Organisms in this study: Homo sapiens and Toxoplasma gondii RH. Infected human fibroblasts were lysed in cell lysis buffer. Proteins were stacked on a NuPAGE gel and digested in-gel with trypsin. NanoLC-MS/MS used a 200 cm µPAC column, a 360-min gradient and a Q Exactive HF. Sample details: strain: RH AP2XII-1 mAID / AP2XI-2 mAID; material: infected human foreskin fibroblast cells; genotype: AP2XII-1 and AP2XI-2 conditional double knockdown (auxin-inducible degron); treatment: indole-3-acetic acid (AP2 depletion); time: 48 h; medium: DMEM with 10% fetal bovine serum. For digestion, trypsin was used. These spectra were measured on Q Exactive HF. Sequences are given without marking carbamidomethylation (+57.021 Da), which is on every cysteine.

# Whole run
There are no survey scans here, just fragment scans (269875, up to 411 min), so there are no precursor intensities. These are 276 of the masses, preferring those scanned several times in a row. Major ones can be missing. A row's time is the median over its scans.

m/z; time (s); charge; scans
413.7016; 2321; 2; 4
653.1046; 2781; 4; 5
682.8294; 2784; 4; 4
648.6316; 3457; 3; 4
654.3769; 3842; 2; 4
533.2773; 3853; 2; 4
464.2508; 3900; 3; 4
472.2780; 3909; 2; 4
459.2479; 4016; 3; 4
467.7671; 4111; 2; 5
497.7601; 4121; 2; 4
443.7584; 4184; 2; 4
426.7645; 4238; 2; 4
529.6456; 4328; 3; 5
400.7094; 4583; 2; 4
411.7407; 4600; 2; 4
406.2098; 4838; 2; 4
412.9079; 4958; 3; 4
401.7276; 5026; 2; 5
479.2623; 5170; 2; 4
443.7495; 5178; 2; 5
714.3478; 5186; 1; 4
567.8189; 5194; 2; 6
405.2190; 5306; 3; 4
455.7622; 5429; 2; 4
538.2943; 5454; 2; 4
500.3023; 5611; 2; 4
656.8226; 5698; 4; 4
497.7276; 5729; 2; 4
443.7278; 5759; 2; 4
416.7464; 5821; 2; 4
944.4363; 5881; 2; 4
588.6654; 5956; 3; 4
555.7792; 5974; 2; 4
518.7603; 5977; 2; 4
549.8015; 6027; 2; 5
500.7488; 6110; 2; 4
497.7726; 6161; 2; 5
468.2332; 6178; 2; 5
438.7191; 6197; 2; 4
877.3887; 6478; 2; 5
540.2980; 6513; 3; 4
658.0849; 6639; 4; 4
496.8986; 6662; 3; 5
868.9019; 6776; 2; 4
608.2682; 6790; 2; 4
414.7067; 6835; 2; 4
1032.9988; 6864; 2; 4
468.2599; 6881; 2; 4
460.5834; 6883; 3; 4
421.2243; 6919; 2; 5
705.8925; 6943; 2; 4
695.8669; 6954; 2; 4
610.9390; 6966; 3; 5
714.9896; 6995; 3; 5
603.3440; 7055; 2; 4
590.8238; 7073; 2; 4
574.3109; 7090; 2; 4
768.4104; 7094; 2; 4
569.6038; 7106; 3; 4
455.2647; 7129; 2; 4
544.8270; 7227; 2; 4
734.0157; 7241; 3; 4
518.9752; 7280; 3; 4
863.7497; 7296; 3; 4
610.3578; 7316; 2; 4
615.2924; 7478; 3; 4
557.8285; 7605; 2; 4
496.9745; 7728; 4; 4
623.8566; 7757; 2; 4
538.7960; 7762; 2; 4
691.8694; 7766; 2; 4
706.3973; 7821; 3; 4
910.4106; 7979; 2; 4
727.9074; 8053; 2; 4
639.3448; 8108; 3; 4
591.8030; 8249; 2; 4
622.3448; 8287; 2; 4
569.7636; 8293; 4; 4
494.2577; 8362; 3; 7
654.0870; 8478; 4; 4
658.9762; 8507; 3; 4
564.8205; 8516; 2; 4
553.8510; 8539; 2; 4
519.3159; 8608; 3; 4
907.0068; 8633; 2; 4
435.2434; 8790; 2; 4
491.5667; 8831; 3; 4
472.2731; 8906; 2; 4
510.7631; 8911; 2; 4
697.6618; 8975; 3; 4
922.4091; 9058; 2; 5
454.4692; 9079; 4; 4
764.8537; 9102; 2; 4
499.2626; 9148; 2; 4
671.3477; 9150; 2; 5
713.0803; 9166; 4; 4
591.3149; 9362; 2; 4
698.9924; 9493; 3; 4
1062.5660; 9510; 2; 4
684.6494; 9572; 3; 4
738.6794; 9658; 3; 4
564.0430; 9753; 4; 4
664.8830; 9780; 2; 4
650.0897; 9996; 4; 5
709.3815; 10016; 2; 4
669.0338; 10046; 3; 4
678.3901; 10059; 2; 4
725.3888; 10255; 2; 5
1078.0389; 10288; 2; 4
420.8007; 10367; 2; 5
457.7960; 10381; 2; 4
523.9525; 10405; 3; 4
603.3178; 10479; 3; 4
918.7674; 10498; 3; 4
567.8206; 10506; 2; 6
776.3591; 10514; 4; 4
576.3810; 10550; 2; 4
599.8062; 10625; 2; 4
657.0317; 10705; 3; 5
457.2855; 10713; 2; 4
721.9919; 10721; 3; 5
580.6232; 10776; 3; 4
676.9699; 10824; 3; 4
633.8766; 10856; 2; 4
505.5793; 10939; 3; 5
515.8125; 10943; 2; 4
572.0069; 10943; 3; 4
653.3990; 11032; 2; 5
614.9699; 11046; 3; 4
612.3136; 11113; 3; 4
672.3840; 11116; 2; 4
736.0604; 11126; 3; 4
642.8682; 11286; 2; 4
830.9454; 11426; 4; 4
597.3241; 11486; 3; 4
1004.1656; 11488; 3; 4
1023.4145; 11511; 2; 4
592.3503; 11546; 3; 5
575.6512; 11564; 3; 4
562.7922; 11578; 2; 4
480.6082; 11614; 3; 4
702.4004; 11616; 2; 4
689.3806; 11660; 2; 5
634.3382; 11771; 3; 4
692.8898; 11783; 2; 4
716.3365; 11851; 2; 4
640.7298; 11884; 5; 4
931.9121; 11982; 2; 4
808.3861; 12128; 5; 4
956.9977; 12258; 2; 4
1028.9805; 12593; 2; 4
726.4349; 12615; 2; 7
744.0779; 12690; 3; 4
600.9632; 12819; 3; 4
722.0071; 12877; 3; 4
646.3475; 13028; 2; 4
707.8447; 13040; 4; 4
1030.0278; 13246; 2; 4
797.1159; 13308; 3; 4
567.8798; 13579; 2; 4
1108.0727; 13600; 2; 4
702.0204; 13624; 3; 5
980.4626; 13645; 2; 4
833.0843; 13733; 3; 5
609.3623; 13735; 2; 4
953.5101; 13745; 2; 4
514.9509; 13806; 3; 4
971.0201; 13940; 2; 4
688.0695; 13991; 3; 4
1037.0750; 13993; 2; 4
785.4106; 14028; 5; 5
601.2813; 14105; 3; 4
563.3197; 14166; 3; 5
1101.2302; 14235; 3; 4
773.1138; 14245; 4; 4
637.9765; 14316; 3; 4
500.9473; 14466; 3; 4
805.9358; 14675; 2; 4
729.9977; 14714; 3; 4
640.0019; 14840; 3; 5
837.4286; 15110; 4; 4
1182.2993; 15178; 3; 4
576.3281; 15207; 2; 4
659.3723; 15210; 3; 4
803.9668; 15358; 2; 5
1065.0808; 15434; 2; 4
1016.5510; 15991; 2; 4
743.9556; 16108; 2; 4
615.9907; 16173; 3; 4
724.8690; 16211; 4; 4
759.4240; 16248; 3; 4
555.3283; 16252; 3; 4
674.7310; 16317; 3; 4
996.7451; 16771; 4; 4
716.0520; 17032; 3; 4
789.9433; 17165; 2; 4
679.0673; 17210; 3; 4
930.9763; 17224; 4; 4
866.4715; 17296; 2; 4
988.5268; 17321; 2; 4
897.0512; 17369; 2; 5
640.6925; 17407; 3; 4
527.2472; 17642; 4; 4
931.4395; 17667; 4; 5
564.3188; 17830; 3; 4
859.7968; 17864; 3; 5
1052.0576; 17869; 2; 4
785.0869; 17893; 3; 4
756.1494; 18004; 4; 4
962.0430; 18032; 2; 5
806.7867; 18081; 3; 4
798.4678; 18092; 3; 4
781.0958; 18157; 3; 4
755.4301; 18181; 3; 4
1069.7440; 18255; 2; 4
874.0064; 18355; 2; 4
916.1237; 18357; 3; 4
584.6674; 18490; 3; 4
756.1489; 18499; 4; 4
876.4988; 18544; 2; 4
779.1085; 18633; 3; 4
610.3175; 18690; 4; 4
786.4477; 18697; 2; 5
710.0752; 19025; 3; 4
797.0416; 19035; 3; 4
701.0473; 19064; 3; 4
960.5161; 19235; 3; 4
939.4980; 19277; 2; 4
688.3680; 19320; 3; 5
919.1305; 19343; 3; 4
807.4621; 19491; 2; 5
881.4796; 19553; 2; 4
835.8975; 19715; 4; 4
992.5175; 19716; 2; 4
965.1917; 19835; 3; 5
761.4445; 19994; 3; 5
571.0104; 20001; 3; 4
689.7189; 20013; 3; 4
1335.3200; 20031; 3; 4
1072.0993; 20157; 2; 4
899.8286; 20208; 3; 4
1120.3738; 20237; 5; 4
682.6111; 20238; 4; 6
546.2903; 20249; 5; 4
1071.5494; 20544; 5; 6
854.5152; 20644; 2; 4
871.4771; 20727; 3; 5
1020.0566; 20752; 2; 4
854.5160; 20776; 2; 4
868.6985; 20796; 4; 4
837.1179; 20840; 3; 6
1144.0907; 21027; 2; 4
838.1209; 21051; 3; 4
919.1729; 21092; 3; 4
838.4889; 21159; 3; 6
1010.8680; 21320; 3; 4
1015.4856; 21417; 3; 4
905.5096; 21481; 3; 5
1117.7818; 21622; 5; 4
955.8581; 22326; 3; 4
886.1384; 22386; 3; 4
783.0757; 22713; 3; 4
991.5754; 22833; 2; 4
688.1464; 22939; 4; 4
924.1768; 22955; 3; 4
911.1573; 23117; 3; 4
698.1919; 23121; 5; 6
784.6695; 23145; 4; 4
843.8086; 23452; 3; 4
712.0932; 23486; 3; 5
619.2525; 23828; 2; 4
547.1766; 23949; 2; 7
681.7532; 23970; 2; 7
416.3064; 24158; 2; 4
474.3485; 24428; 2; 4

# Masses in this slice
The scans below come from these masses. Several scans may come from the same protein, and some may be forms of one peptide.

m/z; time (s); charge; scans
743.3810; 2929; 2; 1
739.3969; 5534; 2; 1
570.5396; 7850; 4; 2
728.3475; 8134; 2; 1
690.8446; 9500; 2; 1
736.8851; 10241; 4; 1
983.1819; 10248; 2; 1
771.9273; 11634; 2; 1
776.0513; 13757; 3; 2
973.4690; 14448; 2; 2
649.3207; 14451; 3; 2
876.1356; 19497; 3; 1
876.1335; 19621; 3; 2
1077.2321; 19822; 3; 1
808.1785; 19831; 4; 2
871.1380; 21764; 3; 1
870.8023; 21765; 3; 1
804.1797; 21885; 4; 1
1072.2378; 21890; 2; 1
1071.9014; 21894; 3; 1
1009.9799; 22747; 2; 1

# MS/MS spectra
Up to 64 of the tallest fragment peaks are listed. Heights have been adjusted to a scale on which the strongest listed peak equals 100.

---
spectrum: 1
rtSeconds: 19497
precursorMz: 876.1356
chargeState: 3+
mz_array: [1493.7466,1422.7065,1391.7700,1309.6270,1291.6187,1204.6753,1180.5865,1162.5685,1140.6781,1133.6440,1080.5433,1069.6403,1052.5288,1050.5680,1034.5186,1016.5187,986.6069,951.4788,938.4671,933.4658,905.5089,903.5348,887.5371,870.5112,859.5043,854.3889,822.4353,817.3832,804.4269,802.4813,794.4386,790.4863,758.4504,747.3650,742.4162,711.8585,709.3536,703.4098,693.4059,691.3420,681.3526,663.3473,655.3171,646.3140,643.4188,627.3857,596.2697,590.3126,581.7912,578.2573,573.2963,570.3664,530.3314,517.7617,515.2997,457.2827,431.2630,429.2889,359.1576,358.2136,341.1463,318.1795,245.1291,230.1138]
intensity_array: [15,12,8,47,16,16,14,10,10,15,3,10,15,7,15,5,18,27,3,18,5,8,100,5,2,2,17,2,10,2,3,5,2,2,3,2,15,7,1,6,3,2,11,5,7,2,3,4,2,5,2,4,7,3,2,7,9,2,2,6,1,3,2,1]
Peptide matches:
#1 EELSHLLETQELAM[Oxidation]VPFLVLGNK (confidence 99%)
From: Putative small GTP-binding protein sar1 (BN1205_030830, B9PZP3, Toxoplasma gondii)
Peaks accounted for: 230.1138 = internal TQ | 245.1291 = internal PF | 318.1795 = y3+ | 341.1463 = internal ETQ-H2O | 358.2136 = internal PFL | 359.1576 = internal ETQ | 431.2630 = y4+ | 457.2827 = internal VPFL | 517.7617 = b9-H2O++ | 530.3314 = y5+ | 570.3664 = internal PFLVL | 578.2573 = b5-H2O+ | 581.7912 = b10-H2O++ | 596.2697 = b5+ | 627.3857 = internal PFLVLG | 643.4188 = y6+ | 646.3140 = b11-H2O++ | 655.3171 = b11++ | 691.3420 = b6-H2O+ | 709.3536 = b6+ | 711.8585 = b12++ | 790.4863 = y7+ | 794.4386 = a7+ | 804.4269 = b7-H2O+ | 822.4353 = b7+ | 870.5112 = y8-NH3+ | 887.5371 = y8+ | 933.4658 = b8-H2O+ | 951.4788 = b8+ | 986.6069 = y9+ | 1034.5186 = b9-H2O+ | 1052.5288 = b9+ | 1069.6403 = y10-CH4SO+ | 1133.6440 = y10+ | 1140.6781 = y11-CH4SO+ | 1162.5685 = b10-H2O+ | 1180.5865 = b10+ | 1204.6753 = y11+ | 1291.6187 = b11-H2O+ | 1309.6270 = b11+ | 1422.7065 = b12+ | 1493.7466 = b13+

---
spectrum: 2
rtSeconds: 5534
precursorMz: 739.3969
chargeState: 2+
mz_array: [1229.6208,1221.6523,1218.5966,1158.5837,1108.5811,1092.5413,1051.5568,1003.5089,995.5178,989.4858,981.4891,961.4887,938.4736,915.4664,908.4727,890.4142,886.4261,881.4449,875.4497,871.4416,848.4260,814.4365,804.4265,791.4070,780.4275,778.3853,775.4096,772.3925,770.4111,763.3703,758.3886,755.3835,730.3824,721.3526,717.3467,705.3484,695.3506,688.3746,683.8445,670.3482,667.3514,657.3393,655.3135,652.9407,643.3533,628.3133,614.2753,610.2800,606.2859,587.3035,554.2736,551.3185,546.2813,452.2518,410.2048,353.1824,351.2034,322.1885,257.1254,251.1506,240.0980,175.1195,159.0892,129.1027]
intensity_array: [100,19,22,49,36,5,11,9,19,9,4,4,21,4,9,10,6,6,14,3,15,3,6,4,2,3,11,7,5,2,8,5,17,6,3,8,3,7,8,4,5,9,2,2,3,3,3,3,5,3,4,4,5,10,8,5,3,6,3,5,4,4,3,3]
Peptide matches:
#1 QQLGLYSHVTFGK (confidence 99%)
From: Putative small GTP-binding protein sar1 (BN1205_030830, B9PZP3, Toxoplasma gondii)
Peaks accounted for: 129.1027 = y1-H2O+ | 240.0980 = b2-NH3+ | 257.1254 = b2+ | 351.2034 = y3+ | 353.1824 = b3-NH3+ | 410.2048 = b4-NH3+ | 452.2518 = y4+ | 546.2813 = y10-NH3++ | 551.3185 = y5+ | 657.3393 = b12-H2O++ | 688.3746 = y6+ | 730.3824 = p-H2O++ | 758.3886 = y7-NH3+ | 772.3925 = b7-H2O+ | 775.4096 = y7+ | 938.4736 = y8+ | 1051.5568 = y9+ | 1108.5811 = y10+ | 1221.6523 = y11+
Probable second peptide in the scan: IHAYSQLLESYR [z=2] - 175.1195 = y1+ | 251.1506 = b2+ | 322.1885 = b3+ | 780.4275 = y6+ | 995.5178 = y8+ | 1158.5837 = y9+ | 1229.6208 = y10+

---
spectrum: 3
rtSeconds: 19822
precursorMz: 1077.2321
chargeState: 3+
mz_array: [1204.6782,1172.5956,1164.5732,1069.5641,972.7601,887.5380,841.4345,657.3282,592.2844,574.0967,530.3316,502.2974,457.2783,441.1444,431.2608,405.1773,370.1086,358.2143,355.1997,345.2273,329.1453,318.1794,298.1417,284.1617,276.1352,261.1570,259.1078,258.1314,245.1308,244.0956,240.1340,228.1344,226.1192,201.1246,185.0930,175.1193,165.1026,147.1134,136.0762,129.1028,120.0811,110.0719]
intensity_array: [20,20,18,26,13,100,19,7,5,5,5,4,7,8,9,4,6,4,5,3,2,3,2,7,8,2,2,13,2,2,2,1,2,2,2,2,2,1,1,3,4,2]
Relative to scan 1, this peptide measures about 603.29 Da heavier. The peaks in common include scan 1's y3+, y4+, y5+, y8+ and y11+.
Peptide matches:
#1 FQEAKEELSHLLETQELAM[Oxidation]VPFLVLGNK (confidence 90%)
From: Putative small GTP-binding protein sar1 (BN1205_030830, B9PZP3, Toxoplasma gondii)
Peaks accounted for: 110.0719 = immonium H | 120.0811 = immonium F | 129.1028 = y1-H2O+ | 147.1134 = y1+ | 201.1246 = internal LS | 245.1308 = internal PF | 259.1078 = b2-NH3+ | 261.1570 = y2+ | 276.1352 = b2+ | 318.1794 = y3+ | 329.1453 = internal QEA | 358.2143 = internal PFL | 405.1773 = b3+ | 431.2608 = y4+ | 530.3316 = y5+ | 887.5380 = y8+ | 1204.6782 = y11+

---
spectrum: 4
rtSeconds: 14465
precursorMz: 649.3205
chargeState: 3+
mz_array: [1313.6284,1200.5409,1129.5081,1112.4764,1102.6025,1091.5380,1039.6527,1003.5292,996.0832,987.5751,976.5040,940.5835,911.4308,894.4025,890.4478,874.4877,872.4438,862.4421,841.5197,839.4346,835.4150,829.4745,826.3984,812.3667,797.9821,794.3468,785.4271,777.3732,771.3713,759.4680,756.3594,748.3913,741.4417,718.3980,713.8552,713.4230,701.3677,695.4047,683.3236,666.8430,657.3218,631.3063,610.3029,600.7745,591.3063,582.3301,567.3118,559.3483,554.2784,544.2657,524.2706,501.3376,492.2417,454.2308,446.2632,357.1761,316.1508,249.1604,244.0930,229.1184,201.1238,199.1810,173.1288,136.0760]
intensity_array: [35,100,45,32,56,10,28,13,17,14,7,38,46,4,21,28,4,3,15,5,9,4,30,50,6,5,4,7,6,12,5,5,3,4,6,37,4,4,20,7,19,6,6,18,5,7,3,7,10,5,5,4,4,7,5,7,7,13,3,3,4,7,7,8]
Peptide matches:
#1 YLQDLLAW[Dioxidation]VEENQHR (confidence 90%)
From: Plectin (PLEC, Q15149, Homo sapiens)
Peaks accounted for: 136.0760 = immonium Y | 201.1238 = internal DL-CO | 229.1184 = internal DL | 244.0930 = internal QD | 249.1604 = a2+ | 357.1761 = internal LQD | 554.2784 = y4+ | 600.7745 = y9++ | 657.3218 = y10++ | 683.3236 = y5+ | 713.8552 = y11++ | 771.3713 = y12++ | 794.3468 = y6-H2O+ | 812.3667 = y6+ | 826.3984 = y13-H2O++ | 835.4150 = y13++ | 894.4025 = y7-NH3+ | 911.4308 = y7+ | 1112.4764 = y8-NH3+ | 1129.5081 = y8+ | 1200.5409 = y9+ | 1313.6284 = y10+

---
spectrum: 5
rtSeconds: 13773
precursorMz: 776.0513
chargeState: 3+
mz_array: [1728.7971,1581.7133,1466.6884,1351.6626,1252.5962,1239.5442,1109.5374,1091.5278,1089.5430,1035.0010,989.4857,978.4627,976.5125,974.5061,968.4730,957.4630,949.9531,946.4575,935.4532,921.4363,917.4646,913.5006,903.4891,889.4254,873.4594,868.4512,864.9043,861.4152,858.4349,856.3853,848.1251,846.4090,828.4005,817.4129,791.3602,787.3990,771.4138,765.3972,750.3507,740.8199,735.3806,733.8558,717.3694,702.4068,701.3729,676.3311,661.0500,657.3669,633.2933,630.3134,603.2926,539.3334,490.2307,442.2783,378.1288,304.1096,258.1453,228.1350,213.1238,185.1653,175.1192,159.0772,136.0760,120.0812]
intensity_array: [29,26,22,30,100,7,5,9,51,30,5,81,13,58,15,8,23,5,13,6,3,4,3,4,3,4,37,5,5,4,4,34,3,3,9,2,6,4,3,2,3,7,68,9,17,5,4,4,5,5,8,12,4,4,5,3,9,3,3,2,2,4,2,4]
Peptide matches:
#1 SAVIGGIFDDVYDKEPW[Dioxidation]NLR (confidence 85%)
From: 2-oxoisovalerate dehydrogenase subunit alpha (TGVEG_239490, A0A125YLZ8, Toxoplasma gondii)
Peaks accounted for: 120.0812 = immonium F | 136.0760 = immonium Y | 159.0772 = b2+ | 175.1192 = y1+ | 228.1350 = internal NL | 258.1453 = b3+ | 378.1288 = internal FDD | 603.2926 = y4-NH3+ | 676.3311 = y10++ | 717.3694 = y5+ | 733.8558 = y11++ | 791.3602 = y12++ | 828.4005 = y6-H2O+ | 846.4090 = y6+ | 856.3853 = y13-NH3++ | 864.9043 = y13++ | 921.4363 = y14++ | 949.9531 = y15++ | 957.4630 = b10-H2O+ | 974.5061 = y7+ | 978.4627 = y16++ | 1035.0010 = y17++ | 1089.5430 = y8+ | 1252.5962 = y9+ | 1351.6626 = y10+ | 1466.6884 = y11+ | 1581.7133 = y12+ | 1728.7971 = y13+

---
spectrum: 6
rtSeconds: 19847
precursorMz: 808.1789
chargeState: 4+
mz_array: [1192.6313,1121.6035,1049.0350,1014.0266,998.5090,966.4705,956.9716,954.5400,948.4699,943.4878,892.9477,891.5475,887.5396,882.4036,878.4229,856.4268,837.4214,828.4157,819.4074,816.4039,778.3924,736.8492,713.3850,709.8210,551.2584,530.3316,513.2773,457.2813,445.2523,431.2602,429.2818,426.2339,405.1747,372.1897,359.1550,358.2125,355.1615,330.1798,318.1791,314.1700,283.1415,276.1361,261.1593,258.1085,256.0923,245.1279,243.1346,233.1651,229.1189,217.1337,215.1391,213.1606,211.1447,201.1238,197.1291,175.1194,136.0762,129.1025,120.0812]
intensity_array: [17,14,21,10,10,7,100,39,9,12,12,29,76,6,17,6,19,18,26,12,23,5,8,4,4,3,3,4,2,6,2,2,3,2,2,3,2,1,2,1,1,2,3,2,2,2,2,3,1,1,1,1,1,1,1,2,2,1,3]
Same neutral mass as scan 3, at another charge and at about the same time. Shared peaks include that scan's b2+, b3+, y2+, y3+, y4+, y5+ and y8+.
Peptide matches:
#1 FQEAKEELSHLLETQELAM[Oxidation]VPFLVLGNK (confidence 90%)
From: Putative small GTP-binding protein sar1 (BN1205_030830, B9PZP3, Toxoplasma gondii)
Peaks accounted for: 120.0812 = immonium F | 129.1025 = y1-H2O+ | 197.1291 = internal VP | 201.1238 = internal LS | 213.1606 = internal LV | 215.1391 = internal EL-CO | 217.1337 = internal PF-CO | 243.1346 = internal EL | 245.1279 = internal PF | 258.1085 = internal QE | 261.1593 = y2+ | 276.1361 = b2+ | 314.1700 = internal ELA | 318.1791 = y3+ | 358.2125 = internal PFL | 359.1550 = internal ETQ | 405.1747 = b3+ | 431.2602 = y4+ | 457.2813 = internal VPFL | 530.3316 = y5+ | 819.4074 = b14-H2O++ | 828.4157 = b14++ | 887.5396 = y8+ | 948.4699 = b16-NH3++ | 956.9716 = b16++ | 1049.0350 = b18++

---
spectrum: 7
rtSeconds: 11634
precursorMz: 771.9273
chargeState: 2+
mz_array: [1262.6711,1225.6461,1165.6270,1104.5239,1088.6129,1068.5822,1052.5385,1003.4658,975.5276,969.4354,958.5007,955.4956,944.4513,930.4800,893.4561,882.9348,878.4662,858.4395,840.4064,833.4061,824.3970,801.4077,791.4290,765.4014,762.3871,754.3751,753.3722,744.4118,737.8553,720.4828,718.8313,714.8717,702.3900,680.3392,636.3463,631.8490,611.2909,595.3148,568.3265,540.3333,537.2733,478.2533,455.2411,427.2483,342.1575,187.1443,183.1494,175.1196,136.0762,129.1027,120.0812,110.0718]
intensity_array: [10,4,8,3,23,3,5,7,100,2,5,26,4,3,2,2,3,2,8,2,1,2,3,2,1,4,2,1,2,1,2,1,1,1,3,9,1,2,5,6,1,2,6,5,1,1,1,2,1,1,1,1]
Peptide matches:
#1 LGFHLPLEVAYQR (confidence 99%)
From: Plectin (PLEC, Q15149, Homo sapiens)
Peaks accounted for: 110.0718 = immonium H | 120.0812 = immonium F | 136.0762 = immonium Y | 175.1196 = y1+ | 342.1575 = internal GFH | 427.2483 = a4+ | 455.2411 = b4+ | 537.2733 = y4+ | 540.3333 = a5+ | 568.3265 = b5+ | 636.3463 = y5+ | 765.4014 = y6+ | 878.4662 = y7+ | 958.5007 = y8-NH3+ | 975.5276 = y8+ | 1088.6129 = y9+

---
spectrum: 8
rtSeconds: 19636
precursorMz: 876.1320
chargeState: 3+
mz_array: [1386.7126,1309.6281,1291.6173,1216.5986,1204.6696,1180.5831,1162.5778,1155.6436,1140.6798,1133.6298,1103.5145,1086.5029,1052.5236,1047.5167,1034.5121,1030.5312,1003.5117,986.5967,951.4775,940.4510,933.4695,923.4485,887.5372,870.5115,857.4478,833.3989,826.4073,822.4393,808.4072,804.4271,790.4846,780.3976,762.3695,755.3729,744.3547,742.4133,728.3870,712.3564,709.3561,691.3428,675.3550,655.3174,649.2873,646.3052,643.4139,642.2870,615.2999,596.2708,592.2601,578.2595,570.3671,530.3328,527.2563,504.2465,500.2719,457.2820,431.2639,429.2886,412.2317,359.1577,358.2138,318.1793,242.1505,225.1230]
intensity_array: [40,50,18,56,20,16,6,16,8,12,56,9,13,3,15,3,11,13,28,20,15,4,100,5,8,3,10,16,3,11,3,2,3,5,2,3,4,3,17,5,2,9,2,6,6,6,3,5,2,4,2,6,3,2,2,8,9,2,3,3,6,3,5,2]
The same precursor as scan 1, but 2 min later. Recurring here: scan 1's y4+, y5+, y6+, y7+, y8+, y9+, y10+ and y11+.
Peptide matches:
#1 EELSHLLETQELAM[Oxidation]VPFLVLGNK (confidence 99%)
From: Putative small GTP-binding protein sar1 (BN1205_030830, B9PZP3, Toxoplasma gondii)
Peaks accounted for: 318.1793 = y3+ | 358.2138 = internal PFL | 359.1577 = internal ETQ | 431.2639 = y4+ | 457.2820 = internal VPFL | 530.3328 = y5+ | 570.3671 = internal PFLVL | 578.2595 = b5-H2O+ | 596.2708 = b5+ | 643.4139 = y6+ | 646.3052 = b11-H2O++ | 655.3174 = b11++ | 691.3428 = b6-H2O+ | 709.3561 = b6+ | 790.4846 = y7+ | 804.4271 = b7-H2O+ | 822.4393 = b7+ | 870.5115 = y8-NH3+ | 887.5372 = y8+ | 933.4695 = b8-H2O+ | 951.4775 = b8+ | 986.5967 = y9+ | 1034.5121 = b9-H2O+ | 1052.5236 = b9+ | 1133.6298 = y10+ | 1140.6798 = y11-CH4SO+ | 1162.5778 = b10-H2O+ | 1180.5831 = b10+ | 1204.6696 = y11+ | 1291.6173 = b11-H2O+ | 1309.6281 = b11+

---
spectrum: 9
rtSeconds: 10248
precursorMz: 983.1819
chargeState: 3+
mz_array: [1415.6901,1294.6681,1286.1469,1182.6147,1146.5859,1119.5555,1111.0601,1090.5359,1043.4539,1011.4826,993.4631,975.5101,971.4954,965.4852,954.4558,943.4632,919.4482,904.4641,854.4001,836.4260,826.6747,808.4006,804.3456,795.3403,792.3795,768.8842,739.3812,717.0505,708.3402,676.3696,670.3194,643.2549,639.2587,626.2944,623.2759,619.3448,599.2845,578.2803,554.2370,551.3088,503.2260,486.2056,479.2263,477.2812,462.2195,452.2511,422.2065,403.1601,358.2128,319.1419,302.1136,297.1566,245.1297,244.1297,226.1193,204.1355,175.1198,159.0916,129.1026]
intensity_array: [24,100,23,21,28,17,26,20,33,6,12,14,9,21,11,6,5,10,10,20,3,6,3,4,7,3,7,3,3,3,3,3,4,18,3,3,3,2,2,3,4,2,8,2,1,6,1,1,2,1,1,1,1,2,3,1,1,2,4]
Peptide matches:
#1 IDKPQAASEEELRQQLGLYSHVTFGK isolated at M+3 (confidence 90%)
From: Putative small GTP-binding protein sar1 (BN1205_030830, B9PZP3, Toxoplasma gondii)
Peaks accounted for: 129.1026 = y1-H2O+ | 204.1355 = y2+ | 297.1566 = internal PQA | 452.2511 = y4+ | 462.2195 = b9-NH3++ | 551.3088 = y5+ | 739.3812 = y13++ | 1111.0601 = y19++ | 1146.5859 = y20++ | 1286.1469 = y23-NH3++ | 1294.6681 = y23++

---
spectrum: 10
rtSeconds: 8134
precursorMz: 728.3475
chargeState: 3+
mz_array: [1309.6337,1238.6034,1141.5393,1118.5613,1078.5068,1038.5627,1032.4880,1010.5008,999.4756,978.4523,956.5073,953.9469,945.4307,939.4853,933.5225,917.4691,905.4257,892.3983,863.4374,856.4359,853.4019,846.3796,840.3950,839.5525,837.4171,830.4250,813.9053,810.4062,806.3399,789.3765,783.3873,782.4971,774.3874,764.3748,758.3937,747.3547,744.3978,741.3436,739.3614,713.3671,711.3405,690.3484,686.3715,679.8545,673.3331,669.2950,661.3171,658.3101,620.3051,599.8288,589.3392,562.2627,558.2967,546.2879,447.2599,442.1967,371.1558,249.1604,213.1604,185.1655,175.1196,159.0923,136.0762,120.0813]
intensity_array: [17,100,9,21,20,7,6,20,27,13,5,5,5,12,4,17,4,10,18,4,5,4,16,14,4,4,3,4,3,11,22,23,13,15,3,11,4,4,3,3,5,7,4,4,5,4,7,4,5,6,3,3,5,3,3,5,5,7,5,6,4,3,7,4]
Peptide matches:
#1 YLDNLNLW[Dioxidation]SDKQDEELR (confidence 85%)
From: 2-oxoisovalerate dehydrogenase subunit alpha (TGVEG_239490, A0A125YLZ8, Toxoplasma gondii)
Peaks accounted for: 136.0762 = immonium Y | 159.0923 = immonium W | 175.1196 = y1+ | 249.1604 = a2+ | 546.2879 = y4+ | 661.3171 = y5+ | 669.2950 = y10++ | 789.3765 = y6+ | 917.4691 = y7+ | 945.4307 = y15-NH3++ | 953.9469 = y15++ | 1010.5008 = y16++ | 1032.4880 = y8+

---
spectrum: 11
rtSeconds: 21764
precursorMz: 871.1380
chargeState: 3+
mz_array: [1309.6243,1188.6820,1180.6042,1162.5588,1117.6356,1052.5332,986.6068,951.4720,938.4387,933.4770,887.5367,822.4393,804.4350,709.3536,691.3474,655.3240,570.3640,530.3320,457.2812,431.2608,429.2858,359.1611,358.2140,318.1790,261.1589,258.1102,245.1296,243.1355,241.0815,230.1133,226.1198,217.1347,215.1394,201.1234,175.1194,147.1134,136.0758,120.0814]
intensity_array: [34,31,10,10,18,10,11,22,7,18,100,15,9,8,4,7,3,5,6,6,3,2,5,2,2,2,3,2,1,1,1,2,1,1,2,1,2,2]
Peptide matches:
#1 EELSHLLETQELAMVPFLVLGNK isolated at M+1 (confidence 99%)
From: Putative small GTP-binding protein sar1 (BN1205_030830, B9PZP3, Toxoplasma gondii)
Peaks accounted for: 120.0814 = immonium F | 147.1134 = y1+ | 201.1234 = internal LS | 215.1394 = internal EL-CO | 217.1347 = internal PF-CO | 230.1133 = internal TQ | 241.0815 = b2-H2O+ | 243.1355 = internal EL | 245.1296 = internal PF | 258.1102 = internal QE | 261.1589 = y2+ | 318.1790 = y3+ | 358.2140 = internal PFL | 431.2608 = y4+ | 457.2812 = internal VPFL | 530.3320 = y5+ | 570.3640 = internal PFLVL | 655.3240 = b11++ | 691.3474 = b6-H2O+ | 709.3536 = b6+ | 804.4350 = b7-H2O+ | 822.4393 = b7+ | 887.5367 = y8+ | 933.4770 = b8-H2O+ | 951.4720 = b8+ | 986.6068 = y9+ | 1052.5332 = b9+ | 1117.6356 = y10+ | 1162.5588 = b10-H2O+ | 1180.6042 = b10+ | 1188.6820 = y11+ | 1309.6243 = b11+

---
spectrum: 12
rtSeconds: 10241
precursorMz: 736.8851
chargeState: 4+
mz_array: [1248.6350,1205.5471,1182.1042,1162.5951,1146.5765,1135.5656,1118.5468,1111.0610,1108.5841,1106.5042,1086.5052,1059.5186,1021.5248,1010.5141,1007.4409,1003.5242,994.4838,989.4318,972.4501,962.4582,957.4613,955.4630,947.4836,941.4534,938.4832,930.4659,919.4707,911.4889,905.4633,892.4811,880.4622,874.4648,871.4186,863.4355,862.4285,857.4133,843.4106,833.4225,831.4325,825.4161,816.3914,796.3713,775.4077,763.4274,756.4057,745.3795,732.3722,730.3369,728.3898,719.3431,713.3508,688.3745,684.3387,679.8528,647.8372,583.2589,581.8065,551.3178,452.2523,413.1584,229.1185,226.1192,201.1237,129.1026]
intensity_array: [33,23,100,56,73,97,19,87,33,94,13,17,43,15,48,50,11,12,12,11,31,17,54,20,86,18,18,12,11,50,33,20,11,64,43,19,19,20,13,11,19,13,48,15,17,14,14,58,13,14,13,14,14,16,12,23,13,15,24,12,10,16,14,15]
Relative to scan 2, this peptide measures about 1466.73 Da heavier. The peaks in common include scan 2's y4+, y5+, y6+, y7+, y8+ and y10+.
Peptide matches:
#1 IDKPQAASEEELRQQLGLYSHVTFGK (confidence 99%)
From: Putative small GTP-binding protein sar1 (BN1205_030830, B9PZP3, Toxoplasma gondii)
Peaks accounted for: 129.1026 = y1-H2O+ | 201.1237 = a2+ | 229.1185 = b2+ | 452.2523 = y4+ | 551.3178 = y5+ | 679.8528 = y24++++ | 688.3745 = y6+ | 732.3722 = p-H2O++++ | 775.4077 = y7+ | 862.4285 = b15++ | 863.4355 = y23+++ | 938.4832 = y8+ | 947.4836 = b17++ | 1108.5841 = y10+ | 1111.0610 = y19++ | 1146.5765 = y20++ | 1182.1042 = y21++

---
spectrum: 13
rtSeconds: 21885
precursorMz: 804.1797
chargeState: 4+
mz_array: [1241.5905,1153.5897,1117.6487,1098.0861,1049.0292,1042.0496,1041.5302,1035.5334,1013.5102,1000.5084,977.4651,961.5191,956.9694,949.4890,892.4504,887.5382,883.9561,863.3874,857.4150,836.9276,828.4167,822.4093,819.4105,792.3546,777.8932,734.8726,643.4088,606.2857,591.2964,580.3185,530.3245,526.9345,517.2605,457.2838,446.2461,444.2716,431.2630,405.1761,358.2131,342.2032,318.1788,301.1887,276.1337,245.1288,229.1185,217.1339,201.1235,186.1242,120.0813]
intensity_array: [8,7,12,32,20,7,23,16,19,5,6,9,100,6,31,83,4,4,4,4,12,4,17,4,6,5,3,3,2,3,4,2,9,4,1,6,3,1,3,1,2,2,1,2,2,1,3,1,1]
Against scan 3, this peptide measures about 15.98 Da lighter. The peaks in common include that scan's b2+, b3+, y3+, y4+, y5+ and y8+.
Peptide matches:
#1 FQEAKEELSHLLETQELAMVPFLVLGNK (confidence 90%)
From: Putative small GTP-binding protein sar1 (BN1205_030830, B9PZP3, Toxoplasma gondii)
Peaks accounted for: 120.0813 = immonium F | 201.1235 = internal LS | 217.1339 = internal PF-CO | 245.1288 = internal PF | 276.1337 = b2+ | 318.1788 = y3+ | 358.2131 = internal PFL | 405.1761 = b3+ | 431.2630 = y4+ | 444.2716 = y8++ | 457.2838 = internal VPFL | 530.3245 = y5+ | 643.4088 = y6+ | 777.8932 = b13++ | 819.4105 = b14-H2O++ | 828.4167 = b14++ | 887.5382 = y8+ | 892.4504 = b15++ | 956.9694 = b16++ | 1013.5102 = b17++ | 1049.0292 = b18++ | 1117.6487 = y10+

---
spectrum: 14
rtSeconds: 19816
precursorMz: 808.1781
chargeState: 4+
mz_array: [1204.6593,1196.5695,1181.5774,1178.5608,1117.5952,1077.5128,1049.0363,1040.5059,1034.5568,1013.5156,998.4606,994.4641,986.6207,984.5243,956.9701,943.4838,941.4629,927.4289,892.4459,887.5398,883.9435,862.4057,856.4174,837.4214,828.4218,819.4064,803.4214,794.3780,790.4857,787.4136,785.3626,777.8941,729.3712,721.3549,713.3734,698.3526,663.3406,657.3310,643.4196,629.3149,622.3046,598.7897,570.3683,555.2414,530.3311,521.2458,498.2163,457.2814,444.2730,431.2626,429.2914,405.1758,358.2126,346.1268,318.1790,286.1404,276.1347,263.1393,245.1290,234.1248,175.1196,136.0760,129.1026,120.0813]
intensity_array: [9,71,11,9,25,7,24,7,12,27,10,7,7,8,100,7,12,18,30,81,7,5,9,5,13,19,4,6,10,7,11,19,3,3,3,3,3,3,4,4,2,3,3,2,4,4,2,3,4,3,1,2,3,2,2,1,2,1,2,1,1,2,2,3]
The same precursor as scan 6. Shared peaks include that scan's b3+, b14++, b16++, b18++, y3+, y4+, y5+ and y8+.
Peptide matches:
#1 FQEAKEELSHLLETQELAM[Oxidation]VPFLVLGNK (confidence 99%)
From: Putative small GTP-binding protein sar1 (BN1205_030830, B9PZP3, Toxoplasma gondii)
Peaks accounted for: 120.0813 = immonium F | 129.1026 = y1-H2O+ | 245.1290 = internal PF | 276.1347 = b2+ | 318.1790 = y3+ | 358.2126 = internal PFL | 405.1758 = b3+ | 431.2626 = y4+ | 444.2730 = y8++ | 457.2814 = internal VPFL | 530.3311 = y5+ | 570.3683 = internal PFLVL | 643.4196 = y6+ | 713.3734 = b12++ | 777.8941 = b13++ | 790.4857 = y7+ | 819.4064 = b14-H2O++ | 828.4218 = b14++ | 862.4057 = b7+ | 883.9435 = b15-NH3++ | 887.5398 = y8+ | 892.4459 = b15++ | 956.9701 = b16++ | 986.6207 = y9+ | 1013.5156 = b17++ | 1040.5059 = b18-NH3++ | 1049.0363 = b18++ | 1181.5774 = b10-H2O+

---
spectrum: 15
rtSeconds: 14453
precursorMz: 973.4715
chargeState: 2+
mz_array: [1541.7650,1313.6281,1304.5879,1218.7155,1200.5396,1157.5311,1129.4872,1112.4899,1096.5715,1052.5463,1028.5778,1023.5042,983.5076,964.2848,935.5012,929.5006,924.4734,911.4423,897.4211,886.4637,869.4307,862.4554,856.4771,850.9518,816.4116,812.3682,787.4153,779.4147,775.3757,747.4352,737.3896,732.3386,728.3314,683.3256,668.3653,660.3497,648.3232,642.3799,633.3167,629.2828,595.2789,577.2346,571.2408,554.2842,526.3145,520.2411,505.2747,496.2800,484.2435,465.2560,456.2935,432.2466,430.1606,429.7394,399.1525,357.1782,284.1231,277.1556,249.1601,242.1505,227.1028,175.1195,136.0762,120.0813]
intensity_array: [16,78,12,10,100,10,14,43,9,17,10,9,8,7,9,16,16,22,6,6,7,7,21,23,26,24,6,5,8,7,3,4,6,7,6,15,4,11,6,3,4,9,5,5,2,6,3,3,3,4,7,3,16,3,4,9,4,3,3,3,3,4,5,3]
Same neutral mass as scan 4, at another charge and at about the same time. Shared peaks include that scan's y4+, y5+, y6+, y7+, y9+ and y10+.
Peptide matches:
#1 YLQDLLAW[Dioxidation]VEENQHR (confidence 90%)
From: Plectin (PLEC, Q15149, Homo sapiens)
Peaks accounted for: 136.0762 = immonium Y | 175.1195 = y1+ | 242.1505 = internal LQ | 249.1601 = a2+ | 277.1556 = b2+ | 357.1782 = internal LQD | 520.2411 = b4+ | 554.2842 = y4+ | 633.3167 = b5+ | 683.3256 = y5+ | 812.3682 = y6+ | 911.4423 = y7+ | 1112.4899 = y8-NH3+ | 1200.5396 = y9+ | 1313.6281 = y10+

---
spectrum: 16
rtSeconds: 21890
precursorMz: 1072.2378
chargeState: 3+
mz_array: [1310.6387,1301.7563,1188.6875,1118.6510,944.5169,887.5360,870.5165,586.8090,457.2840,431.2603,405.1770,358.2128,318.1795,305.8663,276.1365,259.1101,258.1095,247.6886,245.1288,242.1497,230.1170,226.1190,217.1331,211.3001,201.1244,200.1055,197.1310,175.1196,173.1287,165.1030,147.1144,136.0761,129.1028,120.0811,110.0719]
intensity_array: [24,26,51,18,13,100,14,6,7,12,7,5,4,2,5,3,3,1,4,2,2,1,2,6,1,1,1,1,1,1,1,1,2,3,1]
Peptide matches:
#1 FQEAKEELSHLLETQELAMVPFLVLGNK isolated at M+1 (confidence 90%)
From: Putative small GTP-binding protein sar1 (BN1205_030830, B9PZP3, Toxoplasma gondii)
Peaks accounted for: 110.0719 = immonium H | 120.0811 = immonium F | 129.1028 = y1-H2O+ | 147.1144 = y1+ | 173.1287 = internal LS-CO | 197.1310 = internal VP | 201.1244 = internal LS | 217.1331 = internal PF-CO | 245.1288 = internal PF | 258.1095 = internal QE | 259.1101 = b2-NH3+ | 276.1365 = b2+ | 318.1795 = y3+ | 358.2128 = internal PFL | 405.1770 = b3+ | 431.2603 = y4+ | 457.2840 = internal VPFL | 870.5165 = y8-NH3+ | 887.5360 = y8+ | 1188.6875 = y11+ | 1301.7563 = y12+

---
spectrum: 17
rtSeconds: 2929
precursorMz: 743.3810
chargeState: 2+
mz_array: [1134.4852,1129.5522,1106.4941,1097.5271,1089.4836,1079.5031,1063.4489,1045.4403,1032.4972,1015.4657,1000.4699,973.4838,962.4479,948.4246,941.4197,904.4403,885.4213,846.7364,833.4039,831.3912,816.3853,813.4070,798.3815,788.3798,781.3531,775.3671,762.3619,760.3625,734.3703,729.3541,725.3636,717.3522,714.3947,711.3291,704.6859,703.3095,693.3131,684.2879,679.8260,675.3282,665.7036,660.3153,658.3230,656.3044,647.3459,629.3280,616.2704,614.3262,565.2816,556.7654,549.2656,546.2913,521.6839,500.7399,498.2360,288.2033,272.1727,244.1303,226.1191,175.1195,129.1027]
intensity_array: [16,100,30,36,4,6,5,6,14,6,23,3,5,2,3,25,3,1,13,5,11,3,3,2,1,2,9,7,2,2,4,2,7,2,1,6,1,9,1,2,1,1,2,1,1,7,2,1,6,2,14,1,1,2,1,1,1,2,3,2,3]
Peptide matches:
#1 IDKPQAASEEELR (confidence 99%)
From: Putative small GTP-binding protein sar1 (BN1205_030830, B9PZP3, Toxoplasma gondii)
Peaks accounted for: 175.1195 = y1+ | 226.1191 = internal PQ | 244.1303 = internal DK | 288.2033 = y2+ | 546.2913 = y4+ | 556.7654 = y10-NH3++ | 565.2816 = y10++ | 629.3280 = y11++ | 675.3282 = y5+ | 734.3703 = p-H2O++ | 762.3619 = y6+ | 816.3853 = y7-NH3+ | 833.4039 = y7+ | 904.4403 = y8+ | 1015.4657 = y9-NH3+ | 1032.4972 = y9+ | 1129.5522 = y10+

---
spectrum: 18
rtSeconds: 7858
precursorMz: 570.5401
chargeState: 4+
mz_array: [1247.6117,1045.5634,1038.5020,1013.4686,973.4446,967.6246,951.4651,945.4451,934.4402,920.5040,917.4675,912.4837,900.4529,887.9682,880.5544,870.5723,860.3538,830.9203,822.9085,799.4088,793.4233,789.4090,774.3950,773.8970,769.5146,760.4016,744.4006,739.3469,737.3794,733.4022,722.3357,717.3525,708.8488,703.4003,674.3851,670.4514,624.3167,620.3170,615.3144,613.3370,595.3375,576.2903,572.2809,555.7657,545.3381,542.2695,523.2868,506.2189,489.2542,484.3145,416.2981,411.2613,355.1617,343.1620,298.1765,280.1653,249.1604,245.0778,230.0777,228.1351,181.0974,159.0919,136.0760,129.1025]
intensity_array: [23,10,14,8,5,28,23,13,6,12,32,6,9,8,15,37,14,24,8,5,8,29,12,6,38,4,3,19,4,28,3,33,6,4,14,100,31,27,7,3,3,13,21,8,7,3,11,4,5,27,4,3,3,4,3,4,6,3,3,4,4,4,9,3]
Peptide matches:
#1 YLDNLNLWSDKQDEELRK (confidence 99%)
From: 2-oxoisovalerate dehydrogenase subunit alpha (TGVEG_239490, A0A125YLZ8, Toxoplasma gondii)
Peaks accounted for: 129.1025 = y1-H2O+ | 136.0760 = immonium Y | 159.0919 = immonium W | 249.1604 = a2+ | 343.1620 = internal LDN | 416.2981 = y3+ | 506.2189 = b4+ | 523.2868 = y8++ | 545.3381 = y4+ | 572.2809 = y9-NH3++ | 615.3144 = y10-H2O++ | 624.3167 = y10++ | 674.3851 = y5+ | 708.8488 = y11-NH3++ | 717.3525 = y11++ | 773.8970 = y12++ | 789.4090 = y6+ | 830.9203 = y13++ | 900.4529 = y7-NH3+ | 917.4675 = y7+ | 1045.5634 = y8+ | 1247.6117 = y10+

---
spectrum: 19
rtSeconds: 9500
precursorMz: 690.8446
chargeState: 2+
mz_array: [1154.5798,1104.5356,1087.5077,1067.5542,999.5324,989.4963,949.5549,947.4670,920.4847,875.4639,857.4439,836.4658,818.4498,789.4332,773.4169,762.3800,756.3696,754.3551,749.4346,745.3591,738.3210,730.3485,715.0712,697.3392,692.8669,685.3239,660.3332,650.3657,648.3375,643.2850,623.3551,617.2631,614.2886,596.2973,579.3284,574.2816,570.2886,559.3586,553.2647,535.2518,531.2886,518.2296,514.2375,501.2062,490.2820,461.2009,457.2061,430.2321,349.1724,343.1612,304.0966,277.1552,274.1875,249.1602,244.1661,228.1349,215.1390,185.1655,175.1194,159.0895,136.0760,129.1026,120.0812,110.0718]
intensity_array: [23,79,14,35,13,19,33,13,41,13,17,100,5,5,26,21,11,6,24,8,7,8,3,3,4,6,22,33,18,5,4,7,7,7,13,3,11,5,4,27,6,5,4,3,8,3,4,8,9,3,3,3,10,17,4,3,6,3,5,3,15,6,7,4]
Peptide matches:
#1 YLDNLNLWSDK (confidence 99%)
From: 2-oxoisovalerate dehydrogenase subunit alpha (TGVEG_239490, A0A125YLZ8, Toxoplasma gondii)
Peaks accounted for: 129.1026 = y1-H2O+ | 136.0760 = immonium Y | 159.0895 = immonium W | 249.1602 = a2+ | 277.1552 = b2+ | 343.1612 = internal LDN | 349.1724 = y3+ | 457.2061 = internal DNLN | 518.2296 = y4-NH3+ | 535.2518 = y4+ | 648.3375 = y5+ | 745.3591 = y6-NH3+ | 762.3800 = y6+ | 875.4639 = y7+ | 1087.5077 = y9-NH3+ | 1104.5356 = y9+

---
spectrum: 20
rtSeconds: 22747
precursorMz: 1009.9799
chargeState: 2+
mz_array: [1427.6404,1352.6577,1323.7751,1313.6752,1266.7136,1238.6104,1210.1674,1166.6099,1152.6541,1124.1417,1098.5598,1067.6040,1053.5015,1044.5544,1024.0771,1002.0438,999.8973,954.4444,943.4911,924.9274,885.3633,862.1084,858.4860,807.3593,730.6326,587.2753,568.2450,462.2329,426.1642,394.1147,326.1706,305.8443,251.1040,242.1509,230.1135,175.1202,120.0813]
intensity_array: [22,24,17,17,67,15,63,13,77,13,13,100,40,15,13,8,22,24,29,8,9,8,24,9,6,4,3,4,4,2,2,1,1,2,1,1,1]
Peptide matches:
#1 DYFAAVDAIVFMVDATDR (confidence 99%)
From: Putative small GTP-binding protein sar1 (BN1205_030830, B9PZP3, Toxoplasma gondii)
Peaks accounted for: 120.0813 = immonium F | 175.1202 = y1+ | 251.1040 = a2+ | 426.1642 = b3+ | 462.2329 = y4+ | 568.2450 = b5+ | 807.3593 = y7+ | 954.4444 = y8+ | 1053.5015 = y9+ | 1166.6099 = y10+ | 1352.6577 = y12+

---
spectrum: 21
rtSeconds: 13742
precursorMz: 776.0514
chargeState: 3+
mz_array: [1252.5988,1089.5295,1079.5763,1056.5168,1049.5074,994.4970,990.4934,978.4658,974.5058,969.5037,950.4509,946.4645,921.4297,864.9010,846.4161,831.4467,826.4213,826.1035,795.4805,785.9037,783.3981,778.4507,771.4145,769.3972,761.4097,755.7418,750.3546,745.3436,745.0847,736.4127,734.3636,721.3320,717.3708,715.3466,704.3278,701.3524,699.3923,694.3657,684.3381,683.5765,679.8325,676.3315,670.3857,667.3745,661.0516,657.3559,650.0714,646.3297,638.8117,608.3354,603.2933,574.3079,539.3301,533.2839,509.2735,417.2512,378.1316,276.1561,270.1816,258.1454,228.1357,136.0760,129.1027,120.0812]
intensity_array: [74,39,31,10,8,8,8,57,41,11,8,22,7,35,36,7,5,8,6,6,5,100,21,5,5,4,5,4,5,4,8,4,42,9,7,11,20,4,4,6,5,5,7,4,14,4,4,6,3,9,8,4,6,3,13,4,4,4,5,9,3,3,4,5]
The same precursor as scan 5. Recurring here: that scan's y6+, y7+, y8+, y9+, y10++, y13++, y14++ and y16++.
Peptide matches:
#1 SAVIGGIFDDVYDKEPW[Dioxidation]NLR (confidence 85%)
From: 2-oxoisovalerate dehydrogenase subunit alpha (TGVEG_239490, A0A125YLZ8, Toxoplasma gondii)
Peaks accounted for: 120.0812 = immonium F | 136.0760 = immonium Y | 228.1357 = internal NL | 258.1454 = b3+ | 270.1816 = internal VIG | 378.1316 = internal FDD | 603.2933 = y4-NH3+ | 676.3315 = y10++ | 717.3708 = y5+ | 846.4161 = y6+ | 864.9010 = y13++ | 921.4297 = y14++ | 974.5058 = y7+ | 978.4658 = y16++ | 1089.5295 = y8+ | 1252.5988 = y9+

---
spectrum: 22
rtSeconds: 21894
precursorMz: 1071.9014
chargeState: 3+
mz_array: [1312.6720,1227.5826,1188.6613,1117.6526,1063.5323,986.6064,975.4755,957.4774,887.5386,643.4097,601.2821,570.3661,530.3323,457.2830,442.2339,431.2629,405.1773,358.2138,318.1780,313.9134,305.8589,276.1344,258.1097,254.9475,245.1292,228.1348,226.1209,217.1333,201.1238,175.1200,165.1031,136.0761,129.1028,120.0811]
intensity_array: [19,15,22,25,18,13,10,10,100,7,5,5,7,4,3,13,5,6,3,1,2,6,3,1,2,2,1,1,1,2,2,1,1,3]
The same neutral mass as scan 13, in a different charge state and at about the same time. Recurring here: scan 13's b2+, b3+, y3+, y4+, y5+, y6+, y8+ and y10+.
Peptide matches:
#1 FQEAKEELSHLLETQELAMVPFLVLGNK (confidence 90%)
From: Putative small GTP-binding protein sar1 (BN1205_030830, B9PZP3, Toxoplasma gondii)
Peaks accounted for: 120.0811 = immonium F | 129.1028 = y1-H2O+ | 201.1238 = internal LS | 217.1333 = internal PF-CO | 245.1292 = internal PF | 258.1097 = internal QE | 276.1344 = b2+ | 318.1780 = y3+ | 358.2138 = internal PFL | 405.1773 = b3+ | 431.2629 = y4+ | 442.2339 = internal QELA | 457.2830 = internal VPFL | 530.3323 = y5+ | 570.3661 = internal PFLVL | 643.4097 = y6+ | 887.5386 = y8+ | 957.4774 = b8-H2O+ | 975.4755 = b8+ | 986.6064 = y9+ | 1117.6526 = y10+ | 1312.6720 = b11+

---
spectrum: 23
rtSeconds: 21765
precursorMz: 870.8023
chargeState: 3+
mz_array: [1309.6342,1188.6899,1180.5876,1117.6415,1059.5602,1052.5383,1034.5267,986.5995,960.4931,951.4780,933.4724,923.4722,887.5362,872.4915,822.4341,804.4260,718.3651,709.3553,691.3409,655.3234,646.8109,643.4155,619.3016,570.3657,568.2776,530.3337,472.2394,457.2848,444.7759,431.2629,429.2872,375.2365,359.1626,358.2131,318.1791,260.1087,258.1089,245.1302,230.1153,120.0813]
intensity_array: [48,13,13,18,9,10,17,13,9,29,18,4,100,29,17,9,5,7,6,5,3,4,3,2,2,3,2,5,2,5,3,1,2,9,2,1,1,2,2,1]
Relative to scan 8, this peptide measures about 15.99 Da lighter. Shared peaks include that scan's b11+, b11++, y3+, y4+, y5+, y6+, y8+ and y9+. Moved by the same mass: that scan's y10+ to 1117.6415, y11+ to 1188.6899.
Peptide matches:
#1 EELSHLLETQELAMVPFLVLGNK (confidence 99%)
From: Putative small GTP-binding protein sar1 (BN1205_030830, B9PZP3, Toxoplasma gondii)
Peaks accounted for: 120.0813 = immonium F | 230.1153 = internal TQ | 245.1302 = internal PF | 258.1089 = internal QE | 318.1791 = y3+ | 358.2131 = internal PFL | 431.2629 = y4+ | 457.2848 = internal VPFL | 472.2394 = internal LETQ | 530.3337 = y5+ | 570.3657 = internal PFLVL | 643.4155 = y6+ | 646.8109 = b11-NH3++ | 655.3234 = b11++ | 691.3409 = b6-H2O+ | 709.3553 = b6+ | 804.4260 = b7-H2O+ | 822.4341 = b7+ | 887.5362 = y8+ | 933.4724 = b8-H2O+ | 951.4780 = b8+ | 986.5995 = y9+ | 1034.5267 = b9-H2O+ | 1052.5383 = b9+ | 1117.6415 = y10+ | 1180.5876 = b10+ | 1188.6899 = y11+ | 1309.6342 = b11+

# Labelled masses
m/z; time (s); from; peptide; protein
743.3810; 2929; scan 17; IDKPQAASEEELR; Putative small GTP-binding protein sar1 (B9PZP3)
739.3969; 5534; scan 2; QQLGLYSHVTFGK; Putative small GTP-binding protein sar1 (B9PZP3)
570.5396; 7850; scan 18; YLDNLNLWSDKQDEELRK; 2-oxoisovalerate dehydrogenase subunit alpha (A0A125YLZ8)
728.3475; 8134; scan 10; YLDNLNLW[Dioxidation]SDKQDEELR; 2-oxoisovalerate dehydrogenase subunit alpha (A0A125YLZ8)
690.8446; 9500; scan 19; YLDNLNLWSDK; 2-oxoisovalerate dehydrogenase subunit alpha (A0A125YLZ8)
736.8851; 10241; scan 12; IDKPQAASEEELRQQLGLYSHVTFGK; Putative small GTP-binding protein sar1 (B9PZP3)
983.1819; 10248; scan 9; IDKPQAASEEELRQQLGLYSHVTFGK isolated at M+3; Putative small GTP-binding protein sar1 (B9PZP3)
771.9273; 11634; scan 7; LGFHLPLEVAYQR; PLEC
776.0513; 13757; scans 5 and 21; SAVIGGIFDDVYDKEPW[Dioxidation]NLR; 2-oxoisovalerate dehydrogenase subunit alpha (A0A125YLZ8)
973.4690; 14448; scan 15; YLQDLLAW[Dioxidation]VEENQHR; PLEC
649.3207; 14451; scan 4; YLQDLLAW[Dioxidation]VEENQHR; PLEC
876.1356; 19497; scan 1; EELSHLLETQELAM[Oxidation]VPFLVLGNK; Putative small GTP-binding protein sar1 (B9PZP3)
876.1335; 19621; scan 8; EELSHLLETQELAM[Oxidation]VPFLVLGNK; Putative small GTP-binding protein sar1 (B9PZP3)
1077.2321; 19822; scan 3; FQEAKEELSHLLETQELAM[Oxidation]VPFLVLGNK; Putative small GTP-binding protein sar1 (B9PZP3)
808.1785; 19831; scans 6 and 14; FQEAKEELSHLLETQELAM[Oxidation]VPFLVLGNK; Putative small GTP-binding protein sar1 (B9PZP3)
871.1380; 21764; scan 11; EELSHLLETQELAMVPFLVLGNK isolated at M+1; Putative small GTP-binding protein sar1 (B9PZP3)
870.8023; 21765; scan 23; EELSHLLETQELAMVPFLVLGNK; Putative small GTP-binding protein sar1 (B9PZP3)
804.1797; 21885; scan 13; FQEAKEELSHLLETQELAMVPFLVLGNK; Putative small GTP-binding protein sar1 (B9PZP3)
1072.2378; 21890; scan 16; FQEAKEELSHLLETQELAMVPFLVLGNK isolated at M+1; Putative small GTP-binding protein sar1 (B9PZP3)
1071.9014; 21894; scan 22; FQEAKEELSHLLETQELAMVPFLVLGNK; Putative small GTP-binding protein sar1 (B9PZP3)
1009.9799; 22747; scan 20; DYFAAVDAIVFMVDATDR; Putative small GTP-binding protein sar1 (B9PZP3)

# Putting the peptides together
- Scans 1, 2, 3, 6, 8, 9, 11, 12, 13, 14, 16, 17, 20, 22 and 23: 6 peptides of Putative small GTP-binding protein sar1 (BN1205_030830, B9PZP3, Toxoplasma gondii). These scans cover residues 83-100 and 103-156 of its 192 residues.
- Scans 4, 7 and 15: 2 peptides of Plectin (PLEC, Q15149, Homo sapiens). These scans cover residues 661-675 and 3951-3963 of its 4684 residues.
- Scans 5, 10, 18, 19 and 21: 4 peptides of 2-oxoisovalerate dehydrogenase subunit alpha (TGVEG_239490, A0A125YLZ8, Toxoplasma gondii). These scans cover residues 490-507 and 526-545 of its 571 residues.